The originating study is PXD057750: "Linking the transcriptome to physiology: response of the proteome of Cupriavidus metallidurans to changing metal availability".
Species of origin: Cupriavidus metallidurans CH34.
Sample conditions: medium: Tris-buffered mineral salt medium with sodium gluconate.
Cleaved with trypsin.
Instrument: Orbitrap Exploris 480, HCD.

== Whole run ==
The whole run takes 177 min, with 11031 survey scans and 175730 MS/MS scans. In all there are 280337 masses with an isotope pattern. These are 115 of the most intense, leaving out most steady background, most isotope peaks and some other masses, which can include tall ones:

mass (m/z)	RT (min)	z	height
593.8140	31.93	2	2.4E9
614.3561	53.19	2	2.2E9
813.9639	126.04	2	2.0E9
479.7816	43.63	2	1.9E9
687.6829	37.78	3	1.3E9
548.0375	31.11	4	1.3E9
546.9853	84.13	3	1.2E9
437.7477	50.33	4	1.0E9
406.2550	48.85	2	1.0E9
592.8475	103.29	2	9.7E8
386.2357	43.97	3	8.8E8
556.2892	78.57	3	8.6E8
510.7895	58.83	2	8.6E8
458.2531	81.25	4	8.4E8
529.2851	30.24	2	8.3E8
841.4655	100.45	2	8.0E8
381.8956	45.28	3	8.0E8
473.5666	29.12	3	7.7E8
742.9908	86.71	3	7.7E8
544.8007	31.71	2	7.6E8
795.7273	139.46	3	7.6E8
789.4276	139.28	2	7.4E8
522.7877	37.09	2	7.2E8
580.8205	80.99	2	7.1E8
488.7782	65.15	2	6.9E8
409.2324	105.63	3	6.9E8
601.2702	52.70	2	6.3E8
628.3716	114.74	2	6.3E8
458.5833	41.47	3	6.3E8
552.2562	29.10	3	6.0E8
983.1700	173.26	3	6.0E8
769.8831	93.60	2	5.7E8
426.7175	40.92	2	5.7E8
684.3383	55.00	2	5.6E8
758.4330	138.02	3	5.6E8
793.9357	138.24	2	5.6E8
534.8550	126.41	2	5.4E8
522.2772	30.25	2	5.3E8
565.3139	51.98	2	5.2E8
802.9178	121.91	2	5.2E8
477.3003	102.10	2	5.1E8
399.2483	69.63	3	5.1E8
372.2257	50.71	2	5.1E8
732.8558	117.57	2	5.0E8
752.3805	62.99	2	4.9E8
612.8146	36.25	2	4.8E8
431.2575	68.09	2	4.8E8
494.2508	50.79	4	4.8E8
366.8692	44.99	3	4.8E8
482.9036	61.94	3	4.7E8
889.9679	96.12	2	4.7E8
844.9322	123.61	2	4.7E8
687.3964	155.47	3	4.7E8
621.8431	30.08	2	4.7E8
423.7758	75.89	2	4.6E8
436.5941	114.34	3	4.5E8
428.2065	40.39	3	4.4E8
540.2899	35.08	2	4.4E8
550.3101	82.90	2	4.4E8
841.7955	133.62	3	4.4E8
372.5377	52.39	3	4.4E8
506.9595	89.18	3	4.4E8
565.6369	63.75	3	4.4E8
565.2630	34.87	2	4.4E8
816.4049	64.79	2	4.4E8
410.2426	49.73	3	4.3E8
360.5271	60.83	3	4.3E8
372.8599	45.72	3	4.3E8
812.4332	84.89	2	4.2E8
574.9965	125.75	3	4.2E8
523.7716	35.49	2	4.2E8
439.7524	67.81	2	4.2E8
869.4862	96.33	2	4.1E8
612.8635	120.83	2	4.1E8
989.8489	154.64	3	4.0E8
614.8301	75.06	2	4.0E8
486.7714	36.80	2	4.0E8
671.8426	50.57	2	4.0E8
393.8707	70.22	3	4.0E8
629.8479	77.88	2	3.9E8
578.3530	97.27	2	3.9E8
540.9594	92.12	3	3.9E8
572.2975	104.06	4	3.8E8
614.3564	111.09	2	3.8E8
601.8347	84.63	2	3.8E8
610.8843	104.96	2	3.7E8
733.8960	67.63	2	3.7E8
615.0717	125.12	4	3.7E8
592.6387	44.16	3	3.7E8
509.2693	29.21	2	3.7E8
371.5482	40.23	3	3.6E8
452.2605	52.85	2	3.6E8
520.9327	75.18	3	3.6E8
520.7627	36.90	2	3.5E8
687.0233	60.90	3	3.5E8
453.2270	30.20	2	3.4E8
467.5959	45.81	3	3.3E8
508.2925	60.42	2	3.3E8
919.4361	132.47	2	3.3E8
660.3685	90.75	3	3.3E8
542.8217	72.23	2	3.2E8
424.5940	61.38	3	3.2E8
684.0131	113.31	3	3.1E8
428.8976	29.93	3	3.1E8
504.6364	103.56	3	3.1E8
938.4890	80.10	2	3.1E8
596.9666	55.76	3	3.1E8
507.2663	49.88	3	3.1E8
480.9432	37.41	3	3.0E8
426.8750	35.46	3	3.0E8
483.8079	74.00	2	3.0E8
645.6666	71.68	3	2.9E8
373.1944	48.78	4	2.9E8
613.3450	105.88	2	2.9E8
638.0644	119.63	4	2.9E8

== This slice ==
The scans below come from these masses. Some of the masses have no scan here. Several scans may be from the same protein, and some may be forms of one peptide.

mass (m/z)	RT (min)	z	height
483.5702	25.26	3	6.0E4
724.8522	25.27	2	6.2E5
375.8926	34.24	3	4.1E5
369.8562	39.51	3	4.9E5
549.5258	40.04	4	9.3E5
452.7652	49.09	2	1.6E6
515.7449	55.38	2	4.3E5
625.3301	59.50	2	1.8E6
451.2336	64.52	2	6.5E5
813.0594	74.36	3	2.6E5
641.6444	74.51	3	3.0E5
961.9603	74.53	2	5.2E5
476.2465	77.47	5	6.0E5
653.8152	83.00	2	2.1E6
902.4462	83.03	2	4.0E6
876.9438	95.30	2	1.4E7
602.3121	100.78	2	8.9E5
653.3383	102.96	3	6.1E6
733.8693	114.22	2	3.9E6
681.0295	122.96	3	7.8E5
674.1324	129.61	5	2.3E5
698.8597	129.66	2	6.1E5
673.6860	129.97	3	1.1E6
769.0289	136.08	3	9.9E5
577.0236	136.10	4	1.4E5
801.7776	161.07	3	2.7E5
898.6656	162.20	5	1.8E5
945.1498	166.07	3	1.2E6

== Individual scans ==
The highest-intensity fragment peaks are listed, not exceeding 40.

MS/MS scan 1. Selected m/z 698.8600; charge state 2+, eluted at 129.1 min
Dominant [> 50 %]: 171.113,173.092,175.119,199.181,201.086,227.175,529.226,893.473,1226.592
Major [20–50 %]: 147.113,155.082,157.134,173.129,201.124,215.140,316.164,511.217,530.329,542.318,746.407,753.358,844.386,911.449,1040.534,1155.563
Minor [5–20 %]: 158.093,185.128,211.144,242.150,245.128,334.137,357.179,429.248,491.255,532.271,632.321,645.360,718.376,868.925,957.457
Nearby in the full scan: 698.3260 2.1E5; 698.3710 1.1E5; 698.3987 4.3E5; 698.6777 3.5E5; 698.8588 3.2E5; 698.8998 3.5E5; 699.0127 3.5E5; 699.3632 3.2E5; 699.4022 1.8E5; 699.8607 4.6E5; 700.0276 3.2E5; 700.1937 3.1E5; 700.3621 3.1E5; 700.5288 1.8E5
Peak annotations: 175.119 -> y1 +R | 530.329 -> y4 +ELL | 645.360 -> y5 +D | 746.407 -> y6 +T | 893.473 -> y7 +F | 1040.534 -> y8 +F | 1155.563 -> y9 +D | 1226.592 -> y10 +A | 171.113 -> b2 +AV | 242.150 -> b3 +A | 357.179 -> b4 +D | 158.093 -> y1-NH3 | 334.137 -> ADF internal | 511.217 -> DFFT internal
Assignment: AVADFFTDELLR
Confidence: 0.99

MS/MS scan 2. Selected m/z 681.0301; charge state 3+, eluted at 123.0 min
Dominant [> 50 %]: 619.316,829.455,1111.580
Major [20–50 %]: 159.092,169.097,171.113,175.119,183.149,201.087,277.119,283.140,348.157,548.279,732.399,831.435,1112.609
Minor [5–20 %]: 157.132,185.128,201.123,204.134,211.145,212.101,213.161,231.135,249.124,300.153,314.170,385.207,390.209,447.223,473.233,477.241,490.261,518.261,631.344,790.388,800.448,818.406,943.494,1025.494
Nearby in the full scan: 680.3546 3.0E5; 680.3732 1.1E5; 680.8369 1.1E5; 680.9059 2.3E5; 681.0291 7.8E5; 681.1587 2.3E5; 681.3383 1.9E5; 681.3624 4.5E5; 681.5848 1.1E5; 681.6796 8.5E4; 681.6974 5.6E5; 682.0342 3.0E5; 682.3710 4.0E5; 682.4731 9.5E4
Peak annotations: 175.119 -> y1 +R | 390.209 -> y3 +TN | 477.241 -> y4 +S | 548.279 -> y5 +A | 619.316 -> y6 +A | 732.399 -> y7 +L | 829.455 -> y8 +P | 943.494 -> y9 +N | 1111.580 -> y11 +PA | 171.113 -> b2 +AV | 447.223 -> b4 +FE | 518.261 -> b5 +A | 631.344 -> b6 +L | 157.132 -> AL-CO internal | 169.097 -> PA internal | 183.149 -> PL-CO internal | 185.128 -> AL internal | 201.087 -> EA internal | 211.145 -> PL internal | 212.101 -> NP internal | 249.124 -> FE-CO internal | 277.119 -> FE internal | 283.140 -> PAN internal | 300.153 -> AEV internal | 314.170 -> EAL internal | 348.157 -> FEA internal | 385.207 -> EALA internal
Assignment: AVFEALAEVPANPLAASTNR
Confidence: 0.99

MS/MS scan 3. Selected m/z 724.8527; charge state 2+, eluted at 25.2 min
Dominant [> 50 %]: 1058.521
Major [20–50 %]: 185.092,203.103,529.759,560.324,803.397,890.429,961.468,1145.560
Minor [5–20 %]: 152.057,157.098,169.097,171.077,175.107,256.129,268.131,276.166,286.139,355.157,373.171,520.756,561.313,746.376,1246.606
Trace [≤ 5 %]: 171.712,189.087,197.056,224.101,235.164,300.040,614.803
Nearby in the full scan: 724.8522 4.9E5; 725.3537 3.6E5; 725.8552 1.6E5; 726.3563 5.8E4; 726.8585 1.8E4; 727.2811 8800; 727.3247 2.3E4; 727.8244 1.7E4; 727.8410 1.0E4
Peak annotations: 276.166 -> y2 +TR | 746.376 -> y7 | 803.397 -> y8 +G | 890.429 -> y9 +S | 961.468 -> y10 +A | 1058.521 -> y11 +P | 529.759 -> y11(2+) | 1145.560 -> y12 +S | 1246.606 -> y13 +T | 203.103 -> b2 +TT | 520.756 -> y11-H2O(2+) | 614.803 -> y13-H2O(2+) | 185.092 -> b2-H2O | 286.139 -> b3-H2O | 373.171 -> b4-H2O | 175.107 -> a2 | 169.097 -> PA internal | 171.077 -> TS-H2O internal | 189.087 -> TS internal | 256.129 -> SPA internal
Assignment: TTTSPASGADNAVTR
Confidence: 0.99

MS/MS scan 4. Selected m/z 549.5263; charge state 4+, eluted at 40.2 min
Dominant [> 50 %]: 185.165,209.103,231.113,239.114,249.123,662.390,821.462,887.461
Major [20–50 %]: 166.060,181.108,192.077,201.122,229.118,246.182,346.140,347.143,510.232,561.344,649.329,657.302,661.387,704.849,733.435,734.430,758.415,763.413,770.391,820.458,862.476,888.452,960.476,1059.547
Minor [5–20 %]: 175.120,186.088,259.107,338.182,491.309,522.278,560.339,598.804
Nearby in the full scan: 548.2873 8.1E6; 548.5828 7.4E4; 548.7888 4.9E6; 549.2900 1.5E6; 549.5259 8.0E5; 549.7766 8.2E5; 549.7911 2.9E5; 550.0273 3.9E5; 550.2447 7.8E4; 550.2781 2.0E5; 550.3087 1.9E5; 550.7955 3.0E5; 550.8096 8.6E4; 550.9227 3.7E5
Peak annotations: 246.182 -> y2 +VK | 960.476 -> y8 | 1059.547 -> y9 +V | 598.804 -> y10(2+) +H | 649.329 -> y11(2+) +T | 209.103 -> b2 +AH | 510.232 -> b5 +SDV | 657.302 -> b6 +F | 770.391 -> b7 +I | 704.849 -> y12-NH3(2+) | 181.108 -> a2 | 338.182 -> THV internal
Assignment: AHSDVFIQTHVAENRDEVK
Confidence: 0.99

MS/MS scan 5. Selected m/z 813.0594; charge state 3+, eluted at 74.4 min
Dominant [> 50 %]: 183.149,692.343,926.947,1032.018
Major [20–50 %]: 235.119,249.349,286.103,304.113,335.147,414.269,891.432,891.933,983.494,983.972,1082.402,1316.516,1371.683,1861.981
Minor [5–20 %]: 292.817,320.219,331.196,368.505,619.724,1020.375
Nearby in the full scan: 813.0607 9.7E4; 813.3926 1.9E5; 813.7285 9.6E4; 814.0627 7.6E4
Peak annotations: 692.343 -> y5 | 891.432 -> y15(2+) | 926.947 -> y16(2+) +A | 983.494 -> y17(2+) +I | 1032.018 -> y18(2+) +P | 304.113 -> b3 +SDT | 286.103 -> b3-H2O | 891.933 -> y15(2+) M+1
Assignment: SDTAPIASSAPVTFERDPEQYR
Confidence: 0.90

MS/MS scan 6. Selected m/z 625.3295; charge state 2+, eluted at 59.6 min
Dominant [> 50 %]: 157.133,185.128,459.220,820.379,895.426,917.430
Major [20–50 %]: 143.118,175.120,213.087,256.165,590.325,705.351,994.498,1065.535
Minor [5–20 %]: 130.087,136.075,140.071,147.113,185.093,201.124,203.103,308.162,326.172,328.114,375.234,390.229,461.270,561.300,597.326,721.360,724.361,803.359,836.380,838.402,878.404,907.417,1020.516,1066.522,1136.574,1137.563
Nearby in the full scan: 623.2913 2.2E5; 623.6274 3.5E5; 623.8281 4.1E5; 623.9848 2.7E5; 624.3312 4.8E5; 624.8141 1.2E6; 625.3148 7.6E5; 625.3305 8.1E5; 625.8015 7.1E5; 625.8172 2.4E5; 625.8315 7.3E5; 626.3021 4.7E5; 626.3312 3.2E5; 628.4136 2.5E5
Peak annotations: 175.120 -> y1 +R | 375.234 -> y3 +LS | 561.300 -> y5 +AD | 724.361 -> y6 +Y | 838.402 -> y7 +N | 895.426 -> y8 +G | 994.498 -> y9 +V | 1065.535 -> y10 +A | 1136.574 -> y11 +A | 185.128 -> b2 +IA | 256.165 -> b3 +A | 878.404 -> y8-NH3 | 157.133 -> a2 | 201.124 -> LS internal | 136.075 -> imm. Y
Assignment: IAAVGNYADLSR
Confidence: 0.99

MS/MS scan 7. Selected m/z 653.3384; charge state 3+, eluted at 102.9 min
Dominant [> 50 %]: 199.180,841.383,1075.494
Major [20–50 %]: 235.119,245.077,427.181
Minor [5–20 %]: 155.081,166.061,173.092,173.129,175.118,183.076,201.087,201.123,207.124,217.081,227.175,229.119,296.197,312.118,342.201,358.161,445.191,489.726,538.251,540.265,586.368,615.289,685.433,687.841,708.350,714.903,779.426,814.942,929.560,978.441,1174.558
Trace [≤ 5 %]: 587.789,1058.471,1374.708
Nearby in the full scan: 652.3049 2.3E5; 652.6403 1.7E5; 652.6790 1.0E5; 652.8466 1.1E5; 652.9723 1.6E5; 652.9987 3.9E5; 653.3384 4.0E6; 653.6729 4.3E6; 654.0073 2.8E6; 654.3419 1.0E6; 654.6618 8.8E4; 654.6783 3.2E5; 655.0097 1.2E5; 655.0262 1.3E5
Peak annotations: 175.118 -> y1 +R | 615.289 -> y5 | 841.383 -> y7 +PE | 978.441 -> y8 +H | 489.726 -> y8(2+) | 1075.494 -> y9 +P | 538.251 -> y9(2+) | 1174.558 -> y10 +V | 587.789 -> y10(2+) | 687.841 -> y12(2+) +SL | 227.175 -> b2 +LI | 342.201 -> b3 +D | 1058.471 -> y9-NH3 | 199.180 -> a2 | 173.129 -> LS-CO internal | 201.123 -> LS internal | 207.124 -> PH-CO internal | 217.081 -> DE-CO internal | 229.119 -> ID internal | 235.119 -> PH internal | 245.077 -> DE internal | 358.161 -> IDE internal | 445.191 -> DELS internal
Assignment: LIDELSLVPHPEGGYYR
Confidence: 0.99

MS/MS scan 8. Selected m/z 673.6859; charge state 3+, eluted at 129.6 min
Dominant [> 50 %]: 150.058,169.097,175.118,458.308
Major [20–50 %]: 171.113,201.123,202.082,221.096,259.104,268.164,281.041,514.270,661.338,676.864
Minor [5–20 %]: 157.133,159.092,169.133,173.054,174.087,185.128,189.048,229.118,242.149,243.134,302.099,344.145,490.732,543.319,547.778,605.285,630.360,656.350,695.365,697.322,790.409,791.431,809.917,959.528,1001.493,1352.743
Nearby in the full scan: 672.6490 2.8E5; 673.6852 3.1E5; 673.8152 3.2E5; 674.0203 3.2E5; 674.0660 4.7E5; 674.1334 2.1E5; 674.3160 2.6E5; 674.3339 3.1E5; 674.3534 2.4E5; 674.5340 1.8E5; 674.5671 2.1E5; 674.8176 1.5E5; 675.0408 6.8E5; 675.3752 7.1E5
Peak annotations: 175.118 -> y1 +R | 514.270 -> y4 +TTH | 661.338 -> y5 +F | 173.054 -> b2 +GD
Assignment: GDVLNVHVLAPDGAFTTHR
Confidence: 0.65

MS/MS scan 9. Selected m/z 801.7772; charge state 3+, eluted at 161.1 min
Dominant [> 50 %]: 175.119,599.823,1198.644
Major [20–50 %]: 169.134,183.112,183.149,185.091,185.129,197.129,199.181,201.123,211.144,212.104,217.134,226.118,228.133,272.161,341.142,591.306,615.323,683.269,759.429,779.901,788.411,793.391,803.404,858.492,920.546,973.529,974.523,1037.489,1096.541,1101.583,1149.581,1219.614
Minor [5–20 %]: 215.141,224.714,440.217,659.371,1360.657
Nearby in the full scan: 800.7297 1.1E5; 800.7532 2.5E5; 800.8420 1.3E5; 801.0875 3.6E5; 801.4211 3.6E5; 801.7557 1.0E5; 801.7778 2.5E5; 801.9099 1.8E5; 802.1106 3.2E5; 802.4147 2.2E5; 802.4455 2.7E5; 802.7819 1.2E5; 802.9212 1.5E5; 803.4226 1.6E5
Peak annotations: 175.119 -> y1 +R | 759.429 -> y6 | 858.492 -> y7 +V | 973.529 -> y8 +D | 1101.583 -> y9 +Q | 1198.644 -> y10 +P | 599.823 -> y10(2+) | 272.161 -> b3 +ASL | 591.306 -> y10-NH3(2+) | 341.142 -> PQD internal
Assignment: ASLFSTLTTLGIPQDVTLQELR
Confidence: 0.90

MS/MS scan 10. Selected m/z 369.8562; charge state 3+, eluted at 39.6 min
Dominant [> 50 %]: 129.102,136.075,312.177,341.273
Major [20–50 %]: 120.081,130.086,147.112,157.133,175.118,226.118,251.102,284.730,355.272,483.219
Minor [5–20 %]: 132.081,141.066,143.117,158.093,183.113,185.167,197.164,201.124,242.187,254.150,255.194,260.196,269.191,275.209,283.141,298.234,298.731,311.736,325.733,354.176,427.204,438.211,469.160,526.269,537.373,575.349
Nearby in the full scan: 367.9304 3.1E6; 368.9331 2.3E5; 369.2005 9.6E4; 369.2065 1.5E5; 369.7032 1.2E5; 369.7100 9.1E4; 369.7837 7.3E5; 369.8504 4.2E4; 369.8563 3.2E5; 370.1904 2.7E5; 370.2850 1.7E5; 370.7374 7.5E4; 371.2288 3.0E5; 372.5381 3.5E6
Peak annotations: 175.118 -> y1 +R | 312.177 -> y2 +H | 427.204 -> y3 +D | 526.269 -> y4 +V | 226.118 -> b2 +PQ | 283.141 -> b3 +G | 354.176 -> b4 +A | 483.219 -> b5 +E | 158.093 -> y1-NH3
Assignment: PQGAEVVDHR
Confidence: 0.99

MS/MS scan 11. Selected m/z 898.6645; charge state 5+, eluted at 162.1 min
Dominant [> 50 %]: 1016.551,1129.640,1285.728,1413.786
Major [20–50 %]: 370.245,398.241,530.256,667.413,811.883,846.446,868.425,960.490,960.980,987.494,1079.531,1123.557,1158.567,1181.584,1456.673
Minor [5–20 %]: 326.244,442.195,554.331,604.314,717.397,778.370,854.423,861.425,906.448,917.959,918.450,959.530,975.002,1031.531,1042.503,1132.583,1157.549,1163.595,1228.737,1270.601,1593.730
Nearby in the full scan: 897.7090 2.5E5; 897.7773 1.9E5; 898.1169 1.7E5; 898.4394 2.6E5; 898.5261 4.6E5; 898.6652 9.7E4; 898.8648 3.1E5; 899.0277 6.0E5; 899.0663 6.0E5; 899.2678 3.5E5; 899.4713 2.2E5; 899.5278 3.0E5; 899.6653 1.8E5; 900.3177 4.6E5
Peak annotations: 530.256 -> y4 | 778.370 -> y6 +TF | 1270.601 -> y10 | 1456.673 -> y11 +W | 1593.730 -> y12 +H | 987.494 -> y16(2+) | 1079.531 -> y18(2+) +PS | 1158.567 -> y20(2+) +AS | 326.244 -> b3 +LIV | 442.195 -> PQTD internal
Assignment: LIVPGFIDTHIHYPQTDIIASPSPGLLHWLDTYTFPEER
Confidence: 0.90
Another precursor seems to contribute: LGVIGAGVIGLELGSVWR (2+, m/z 898.53): 667.413 -> b8 | 846.446 -> y7 | 959.530 -> y8 | 1016.551 -> y9 | 1129.640 -> y10 | 1285.728 -> y12 | 1413.786 -> y14

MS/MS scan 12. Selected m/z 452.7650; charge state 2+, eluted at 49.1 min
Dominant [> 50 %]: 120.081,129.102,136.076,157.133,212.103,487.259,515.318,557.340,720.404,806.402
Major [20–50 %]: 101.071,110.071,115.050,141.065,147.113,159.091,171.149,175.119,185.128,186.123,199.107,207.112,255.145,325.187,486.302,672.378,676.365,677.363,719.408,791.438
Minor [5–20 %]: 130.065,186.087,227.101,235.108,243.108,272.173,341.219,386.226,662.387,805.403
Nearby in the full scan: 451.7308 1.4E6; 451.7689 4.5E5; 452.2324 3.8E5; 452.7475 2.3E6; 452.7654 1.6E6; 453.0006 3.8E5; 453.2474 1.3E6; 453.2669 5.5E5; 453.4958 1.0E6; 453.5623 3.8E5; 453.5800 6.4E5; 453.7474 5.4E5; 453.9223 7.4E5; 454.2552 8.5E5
Peak annotations: 175.119 -> y1 +R | 272.173 -> y2 +P | 486.302 -> y4 +IT | 557.340 -> y5 +A | 720.404 -> y6 +Y | 791.438 -> y7 +A | 185.128 -> b2 +LA | 255.145 -> y2-NH3 | 157.133 -> a2 | 136.076 -> imm. Y
Assignment: LAYAITPR
Confidence: 0.99
Another precursor seems to contribute: GGAGFPTGLK (2+, m/z 452.75): 115.050 -> b2 | 147.113 -> y1 | 186.087 -> b3 | 243.108 -> b4 | 515.318 -> y5 | 662.387 -> y6 | 719.408 -> y7

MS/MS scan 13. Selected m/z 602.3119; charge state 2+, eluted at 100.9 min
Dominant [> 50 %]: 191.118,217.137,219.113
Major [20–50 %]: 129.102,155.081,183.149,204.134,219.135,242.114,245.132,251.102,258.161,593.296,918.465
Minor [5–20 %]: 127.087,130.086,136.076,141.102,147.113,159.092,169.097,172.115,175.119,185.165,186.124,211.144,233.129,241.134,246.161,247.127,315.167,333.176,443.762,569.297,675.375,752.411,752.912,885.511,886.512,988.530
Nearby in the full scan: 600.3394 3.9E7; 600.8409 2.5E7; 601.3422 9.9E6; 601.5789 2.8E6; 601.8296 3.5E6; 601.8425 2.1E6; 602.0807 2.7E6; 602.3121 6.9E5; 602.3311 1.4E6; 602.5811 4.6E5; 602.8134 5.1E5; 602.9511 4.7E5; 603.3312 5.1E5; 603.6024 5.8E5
Peak annotations: 175.119 -> y1 +R | 246.161 -> y2 +A | 918.465 -> y8 | 258.161 -> a2 | 593.296 -> prec-H2O(2+) | 159.092 -> imm. W
Assignment: WVAELFPDAR
Confidence: 0.90

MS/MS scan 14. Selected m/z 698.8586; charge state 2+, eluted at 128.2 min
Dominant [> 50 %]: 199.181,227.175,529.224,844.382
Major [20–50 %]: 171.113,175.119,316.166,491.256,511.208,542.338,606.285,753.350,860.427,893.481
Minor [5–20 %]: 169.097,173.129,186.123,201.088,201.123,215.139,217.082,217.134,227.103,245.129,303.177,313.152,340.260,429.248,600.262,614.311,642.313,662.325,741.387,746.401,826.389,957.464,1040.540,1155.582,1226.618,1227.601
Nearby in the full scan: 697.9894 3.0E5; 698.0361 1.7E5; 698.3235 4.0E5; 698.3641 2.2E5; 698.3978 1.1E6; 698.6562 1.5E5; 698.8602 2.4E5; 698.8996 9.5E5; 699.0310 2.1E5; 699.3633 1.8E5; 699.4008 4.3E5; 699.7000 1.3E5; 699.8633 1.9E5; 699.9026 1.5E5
Same precursor as scan 1. Shared peaks include scan 1's b2, y1, y6, y7, y8, y9 and y10.
Peak annotations: 175.119 -> y1 +R | 746.401 -> y6 | 893.481 -> y7 +F | 1040.540 -> y8 +F | 1155.582 -> y9 +D | 1226.618 -> y10 +A | 171.113 -> b2 +AV
Assignment: AVADFFTDELLR
Confidence: 0.90

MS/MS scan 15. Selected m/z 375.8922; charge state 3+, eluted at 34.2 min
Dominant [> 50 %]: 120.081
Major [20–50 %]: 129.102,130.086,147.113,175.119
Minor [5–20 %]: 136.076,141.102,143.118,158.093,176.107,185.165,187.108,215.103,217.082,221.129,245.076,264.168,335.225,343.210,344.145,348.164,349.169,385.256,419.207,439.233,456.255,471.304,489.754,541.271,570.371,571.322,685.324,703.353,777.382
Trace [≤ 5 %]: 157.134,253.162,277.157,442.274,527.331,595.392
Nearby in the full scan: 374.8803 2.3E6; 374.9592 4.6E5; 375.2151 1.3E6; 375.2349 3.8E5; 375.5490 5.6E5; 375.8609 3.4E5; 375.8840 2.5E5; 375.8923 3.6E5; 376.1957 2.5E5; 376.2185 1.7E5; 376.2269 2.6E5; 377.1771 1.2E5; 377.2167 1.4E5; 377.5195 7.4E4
Peak annotations: 175.119 -> y1 +R | 343.210 -> y3 +PA | 471.304 -> y4 +K | 570.371 -> y5 +V | 335.225 -> y6(2+) +V | 158.093 -> y1-NH3 | 185.165 -> a2 | 344.145 -> VDE internal
Assignment: LVDEVVKPAR
Confidence: 0.99

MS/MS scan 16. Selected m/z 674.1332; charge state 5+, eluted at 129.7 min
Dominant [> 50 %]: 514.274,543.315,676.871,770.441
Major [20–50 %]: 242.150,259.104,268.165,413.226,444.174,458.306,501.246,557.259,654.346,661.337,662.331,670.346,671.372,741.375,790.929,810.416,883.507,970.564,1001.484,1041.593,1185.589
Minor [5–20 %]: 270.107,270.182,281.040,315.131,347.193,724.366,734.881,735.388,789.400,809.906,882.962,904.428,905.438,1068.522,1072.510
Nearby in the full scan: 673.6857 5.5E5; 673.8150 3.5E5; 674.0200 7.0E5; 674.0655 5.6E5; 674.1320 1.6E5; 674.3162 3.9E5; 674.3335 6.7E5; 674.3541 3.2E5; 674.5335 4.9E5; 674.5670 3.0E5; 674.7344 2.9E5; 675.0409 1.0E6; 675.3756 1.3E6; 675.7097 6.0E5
Peak annotations: 413.226 -> y3 +THR | 514.274 -> y4 +T | 661.337 -> y5 +F | 789.400 -> y7 +GA | 904.428 -> y8 +D | 1001.484 -> y9 +P | 501.246 -> y9(2+) | 1072.510 -> y10 +A | 1185.589 -> y11 +L | 242.150 -> b2 +IQ | 270.107 -> PDG internal
Assignment: IQSDEAWHFYAGDVLNVHVLAPDGAFTTHR
Confidence: 0.90
Another precursor seems to contribute: DAQELLAIQASLVQPVAEK (3+, m/z 675.04): 315.131 -> b3 | 347.193 -> y3 | 444.174 -> b4 | 543.315 -> y5 | 557.259 -> b5 | 670.346 -> b6 | 671.372 -> y6 | 741.375 -> b7 | 770.441 -> y7 | 1041.593 -> y10

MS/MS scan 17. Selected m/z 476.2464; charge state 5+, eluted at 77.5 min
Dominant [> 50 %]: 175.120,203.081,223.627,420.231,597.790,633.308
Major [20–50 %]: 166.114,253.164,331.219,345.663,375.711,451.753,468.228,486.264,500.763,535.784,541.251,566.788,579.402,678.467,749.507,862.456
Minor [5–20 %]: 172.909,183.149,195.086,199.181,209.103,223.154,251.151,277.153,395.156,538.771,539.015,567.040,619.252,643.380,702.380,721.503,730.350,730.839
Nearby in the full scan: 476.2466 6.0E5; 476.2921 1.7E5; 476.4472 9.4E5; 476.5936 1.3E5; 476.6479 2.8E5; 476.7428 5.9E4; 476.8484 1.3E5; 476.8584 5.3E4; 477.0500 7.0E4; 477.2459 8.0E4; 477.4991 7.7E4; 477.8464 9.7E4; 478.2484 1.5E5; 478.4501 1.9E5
Peak annotations: 175.120 -> y1 +R | 331.219 -> y2 +R | 166.114 -> y2(2+) | 223.627 -> y3(2+) +D | 345.663 -> y5(2+) +ED | 541.251 -> y8(2+) +YLD | 597.790 -> y9(2+) +I | 633.308 -> y10(2+) +A | 468.228 -> y11(3+) +H | 730.350 -> y12(2+) +G | 199.181 -> a2 | 195.086 -> GH internal | 209.103 -> HA internal | 277.153 -> IY internal
Assignment: LLRPGAFYGHAIYLDEDDRR
Confidence: 0.90

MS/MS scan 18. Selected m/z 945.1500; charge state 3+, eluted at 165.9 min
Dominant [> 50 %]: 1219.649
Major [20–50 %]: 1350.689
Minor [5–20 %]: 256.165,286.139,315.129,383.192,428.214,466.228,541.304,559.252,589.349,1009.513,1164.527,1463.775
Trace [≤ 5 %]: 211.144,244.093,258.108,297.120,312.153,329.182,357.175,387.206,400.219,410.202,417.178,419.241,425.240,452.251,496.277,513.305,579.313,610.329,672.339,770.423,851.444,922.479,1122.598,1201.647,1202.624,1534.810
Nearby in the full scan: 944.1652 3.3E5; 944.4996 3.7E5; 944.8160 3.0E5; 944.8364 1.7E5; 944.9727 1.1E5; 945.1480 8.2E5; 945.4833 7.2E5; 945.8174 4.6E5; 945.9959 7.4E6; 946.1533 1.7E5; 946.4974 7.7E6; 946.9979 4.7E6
Peak annotations: 1164.527 -> y10 | 286.139 -> b3 +LGN(deam) | 383.192 -> b4 +P | 496.277 -> b5 +L | 851.444 -> b8-NH3 | 1009.513 -> b10-NH3
Assignment: LGN(deam)PLFQPGTVFQAVVPAGC(cam)WFAAER
Confidence: 0.20
Runners-up: LGNPLFQPGTVFQAVVPAGC(cam)WFAAER at M+1 - 0.15; DGLKPVHRRVLFAM(ox)HELNNDWNR - 0.05

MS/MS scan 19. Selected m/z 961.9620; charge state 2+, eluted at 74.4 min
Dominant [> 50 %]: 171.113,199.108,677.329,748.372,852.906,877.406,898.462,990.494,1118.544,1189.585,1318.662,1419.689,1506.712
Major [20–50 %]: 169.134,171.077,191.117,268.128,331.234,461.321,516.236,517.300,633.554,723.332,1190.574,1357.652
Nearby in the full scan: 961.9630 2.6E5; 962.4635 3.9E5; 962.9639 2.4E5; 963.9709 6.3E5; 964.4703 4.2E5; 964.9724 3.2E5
Peak annotations: 331.234 -> y3 +LAK | 517.300 -> y5 +GE | 677.329 -> y6 +C(cam) | 748.372 -> y7 +A | 877.406 -> y8 +E | 990.494 -> y9 +L | 1118.544 -> y10 +Q | 1189.585 -> y11 +A | 1419.689 -> y13 +TE | 1506.712 -> y14 +S | 852.906 -> y16(2+) +PT | 191.117 -> a2 | 171.113 -> PT-CO internal | 199.108 -> PT internal
Assignment: FAPTSTEAQLEAC(cam)GELAK
Confidence: 0.99

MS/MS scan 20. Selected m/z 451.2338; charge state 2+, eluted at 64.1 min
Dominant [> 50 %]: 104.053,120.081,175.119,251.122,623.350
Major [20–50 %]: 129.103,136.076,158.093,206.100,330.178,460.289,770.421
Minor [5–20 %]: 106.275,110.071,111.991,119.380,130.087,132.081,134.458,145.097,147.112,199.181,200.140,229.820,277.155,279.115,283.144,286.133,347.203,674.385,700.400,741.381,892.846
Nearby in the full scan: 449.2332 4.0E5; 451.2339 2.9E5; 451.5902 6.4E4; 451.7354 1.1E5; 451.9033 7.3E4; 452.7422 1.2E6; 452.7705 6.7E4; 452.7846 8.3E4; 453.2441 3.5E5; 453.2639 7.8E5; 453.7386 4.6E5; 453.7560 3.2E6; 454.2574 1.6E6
Peak annotations: 175.119 -> y1 +R | 347.203 -> y3 +AT | 460.289 -> y4 +L | 623.350 -> y5 +Y | 770.421 -> y6 +F | 279.115 -> b2 +MF | 158.093 -> y1-NH3 | 330.178 -> y3-NH3 | 251.122 -> a2 | 277.155 -> YL internal | 104.053 -> imm. M | 120.081 -> imm. F | 136.076 -> imm. Y
Assignment: MFYLATR
Confidence: 0.99

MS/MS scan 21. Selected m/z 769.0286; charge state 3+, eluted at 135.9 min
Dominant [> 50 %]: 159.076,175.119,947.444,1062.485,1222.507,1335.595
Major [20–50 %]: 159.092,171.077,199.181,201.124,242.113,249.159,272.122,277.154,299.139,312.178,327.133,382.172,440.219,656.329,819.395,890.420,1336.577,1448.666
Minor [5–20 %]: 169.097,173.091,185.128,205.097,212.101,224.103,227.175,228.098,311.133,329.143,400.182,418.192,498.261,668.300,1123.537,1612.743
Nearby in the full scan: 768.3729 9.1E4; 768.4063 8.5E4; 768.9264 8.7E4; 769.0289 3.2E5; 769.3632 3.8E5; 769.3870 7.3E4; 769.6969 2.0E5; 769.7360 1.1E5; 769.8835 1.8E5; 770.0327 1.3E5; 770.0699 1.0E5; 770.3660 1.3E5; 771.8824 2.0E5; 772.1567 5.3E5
Peak annotations: 175.119 -> y1 +R | 312.178 -> y2 +H | 498.261 -> y3 +W | 656.329 -> y5 +SA | 819.395 -> y6 +Y | 890.420 -> y7 +A | 947.444 -> y8 +G | 1062.485 -> y9 +D | 1222.507 -> y10 +C(cam) | 1335.595 -> y11 +L | 668.300 -> y11(2+) | 1448.666 -> y12 +L | 159.076 -> b2 +SA | 418.192 -> b5 +STA | 228.098 -> b3-H2O | 329.143 -> b4-H2O | 400.182 -> b5-H2O | 173.091 -> TA internal | 185.128 -> AI internal | 199.181 -> LL-CO internal | 227.175 -> LL internal | 249.159 -> IY-CO internal | 277.154 -> IY internal | 299.139 -> YY-CO internal | 327.133 -> YY internal | 440.219 -> IYY internal | 159.092 -> imm. W
Assignment: SASTAIYYLLC(cam)DGAYSAWHR
Confidence: 0.99

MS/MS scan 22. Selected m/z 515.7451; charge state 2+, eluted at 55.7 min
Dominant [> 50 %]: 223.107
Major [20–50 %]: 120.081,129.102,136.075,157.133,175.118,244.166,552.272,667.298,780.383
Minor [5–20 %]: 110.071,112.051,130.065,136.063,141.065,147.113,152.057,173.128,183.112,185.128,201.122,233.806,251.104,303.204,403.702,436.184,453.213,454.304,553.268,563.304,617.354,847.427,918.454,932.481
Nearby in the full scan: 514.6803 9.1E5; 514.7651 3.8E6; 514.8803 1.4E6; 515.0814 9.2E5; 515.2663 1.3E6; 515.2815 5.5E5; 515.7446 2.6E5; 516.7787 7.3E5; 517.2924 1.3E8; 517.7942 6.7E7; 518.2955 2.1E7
Peak annotations: 175.118 -> y1 +R | 453.213 -> y3 +YD | 552.272 -> y4 +V | 667.298 -> y5 +D | 780.383 -> y6 +L | 251.104 -> b2 +SY | 436.184 -> y3-NH3 | 223.107 -> a2 | 136.075 -> imm. Y
Assignment: SYLDVYDR
Confidence: 0.99

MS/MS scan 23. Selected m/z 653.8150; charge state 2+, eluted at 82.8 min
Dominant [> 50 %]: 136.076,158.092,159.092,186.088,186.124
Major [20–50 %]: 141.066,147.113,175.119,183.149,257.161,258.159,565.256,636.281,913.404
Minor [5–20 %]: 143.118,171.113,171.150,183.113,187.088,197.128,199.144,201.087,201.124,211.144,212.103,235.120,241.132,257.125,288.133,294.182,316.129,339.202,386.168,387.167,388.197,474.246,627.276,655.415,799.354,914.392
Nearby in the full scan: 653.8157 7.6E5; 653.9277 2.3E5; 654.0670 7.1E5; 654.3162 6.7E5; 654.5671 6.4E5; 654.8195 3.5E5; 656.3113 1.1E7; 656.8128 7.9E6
Peak annotations: none
Assignment: no confident match

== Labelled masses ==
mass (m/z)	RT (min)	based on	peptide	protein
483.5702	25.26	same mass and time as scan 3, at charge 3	TTTSPASGADNAVTR	guaD
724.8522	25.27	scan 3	TTTSPASGADNAVTR	guaD
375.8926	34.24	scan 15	LVDEVVKPAR	Enoyl-CoA hydratase/isomerase (Q1LP18)
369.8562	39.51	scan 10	PQGAEVVDHR	guaD
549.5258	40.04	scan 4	AHSDVFIQTHVAENRDEVK	guaD
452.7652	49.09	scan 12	LAYAITPR	guaD
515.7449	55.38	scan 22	SYLDVYDR	guaD
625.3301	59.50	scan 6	IAAVGNYADLSR	guaD
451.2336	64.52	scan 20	MFYLATR	guaD
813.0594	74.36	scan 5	SDTAPIASSAPVTFERDPEQYR	Enoyl-CoA hydratase/isomerase (Q1LP18)
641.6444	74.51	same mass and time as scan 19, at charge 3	FAPTSTEAQLEAC(cam)GELAK	guaD
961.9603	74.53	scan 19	FAPTSTEAQLEAC(cam)GELAK	guaD
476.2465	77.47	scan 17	LLRPGAFYGHAIYLDEDDRR	guaD
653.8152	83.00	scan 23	not assigned	-
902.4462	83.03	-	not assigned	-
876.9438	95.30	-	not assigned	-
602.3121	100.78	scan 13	WVAELFPDAR	guaD
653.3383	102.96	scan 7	LIDELSLVPHPEGGYYR	DUF985 domain-containing protein (Q1LE47)
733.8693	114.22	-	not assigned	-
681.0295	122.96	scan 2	AVFEALAEVPANPLAASTNR	Transcriptional regulator (Q1LE04)
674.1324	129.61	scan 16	IQSDEAWHFYAGDVLNVHVLAPDGAFTTHR	DUF985 domain-containing protein (Q1LE47)
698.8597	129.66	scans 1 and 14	AVADFFTDELLR	guaD
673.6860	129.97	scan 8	GDVLNVHVLAPDGAFTTHR (uncertain)	DUF985 domain-containing protein (Q1LE47), if the peptide is right
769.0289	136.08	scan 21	SASTAIYYLLC(cam)DGAYSAWHR	DUF985 domain-containing protein (Q1LE47)
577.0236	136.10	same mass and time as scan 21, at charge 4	SASTAIYYLLC(cam)DGAYSAWHR	DUF985 domain-containing protein (Q1LE47)
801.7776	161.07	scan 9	ASLFSTLTTLGIPQDVTLQELR	Transcriptional regulator (Q1LE04)
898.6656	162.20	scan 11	LIVPGFIDTHIHYPQTDIIASPSPGLLHWLDTYTFPEER	guaD
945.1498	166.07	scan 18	LGN(deam)PLFQPGTVFQAVVPAGC(cam)WFAAER (only a guess)	DUF985 domain-containing protein (Q1LE47), if the peptide is right

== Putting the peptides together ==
- Scans 1, 3, 4, 6, 10, 11, 12, 13, 14, 17, 19, 20 and 22: 12 peptides of Guanine deaminase (guaD, Q1LQ01). These scans cover residues 4-18, 53-64, 67-76, 79-117, 127-138, 208-270, 273-292 and 365-371 of its 446 residues.
- Scans 2 and 9: 2 peptides of Transcriptional regulator (Rmet_4760, Q1LE04). These scans cover residues 243-264 and 277-296 of its 296 residues.
- Scans 5 and 15: 2 peptides of Enoyl-CoA hydratase/isomerase (Rmet_1222, Q1LP18). These scans cover residues 2-23 and 217-226 of its 558 residues.
- Scans 7, 16 and 21: 3 peptides of DUF985 domain-containing protein (Rmet_4717, Q1LE47). These scans cover residues 32-48 and 67-116 of its 193 residues. Scans 8 and 18 may belong here too.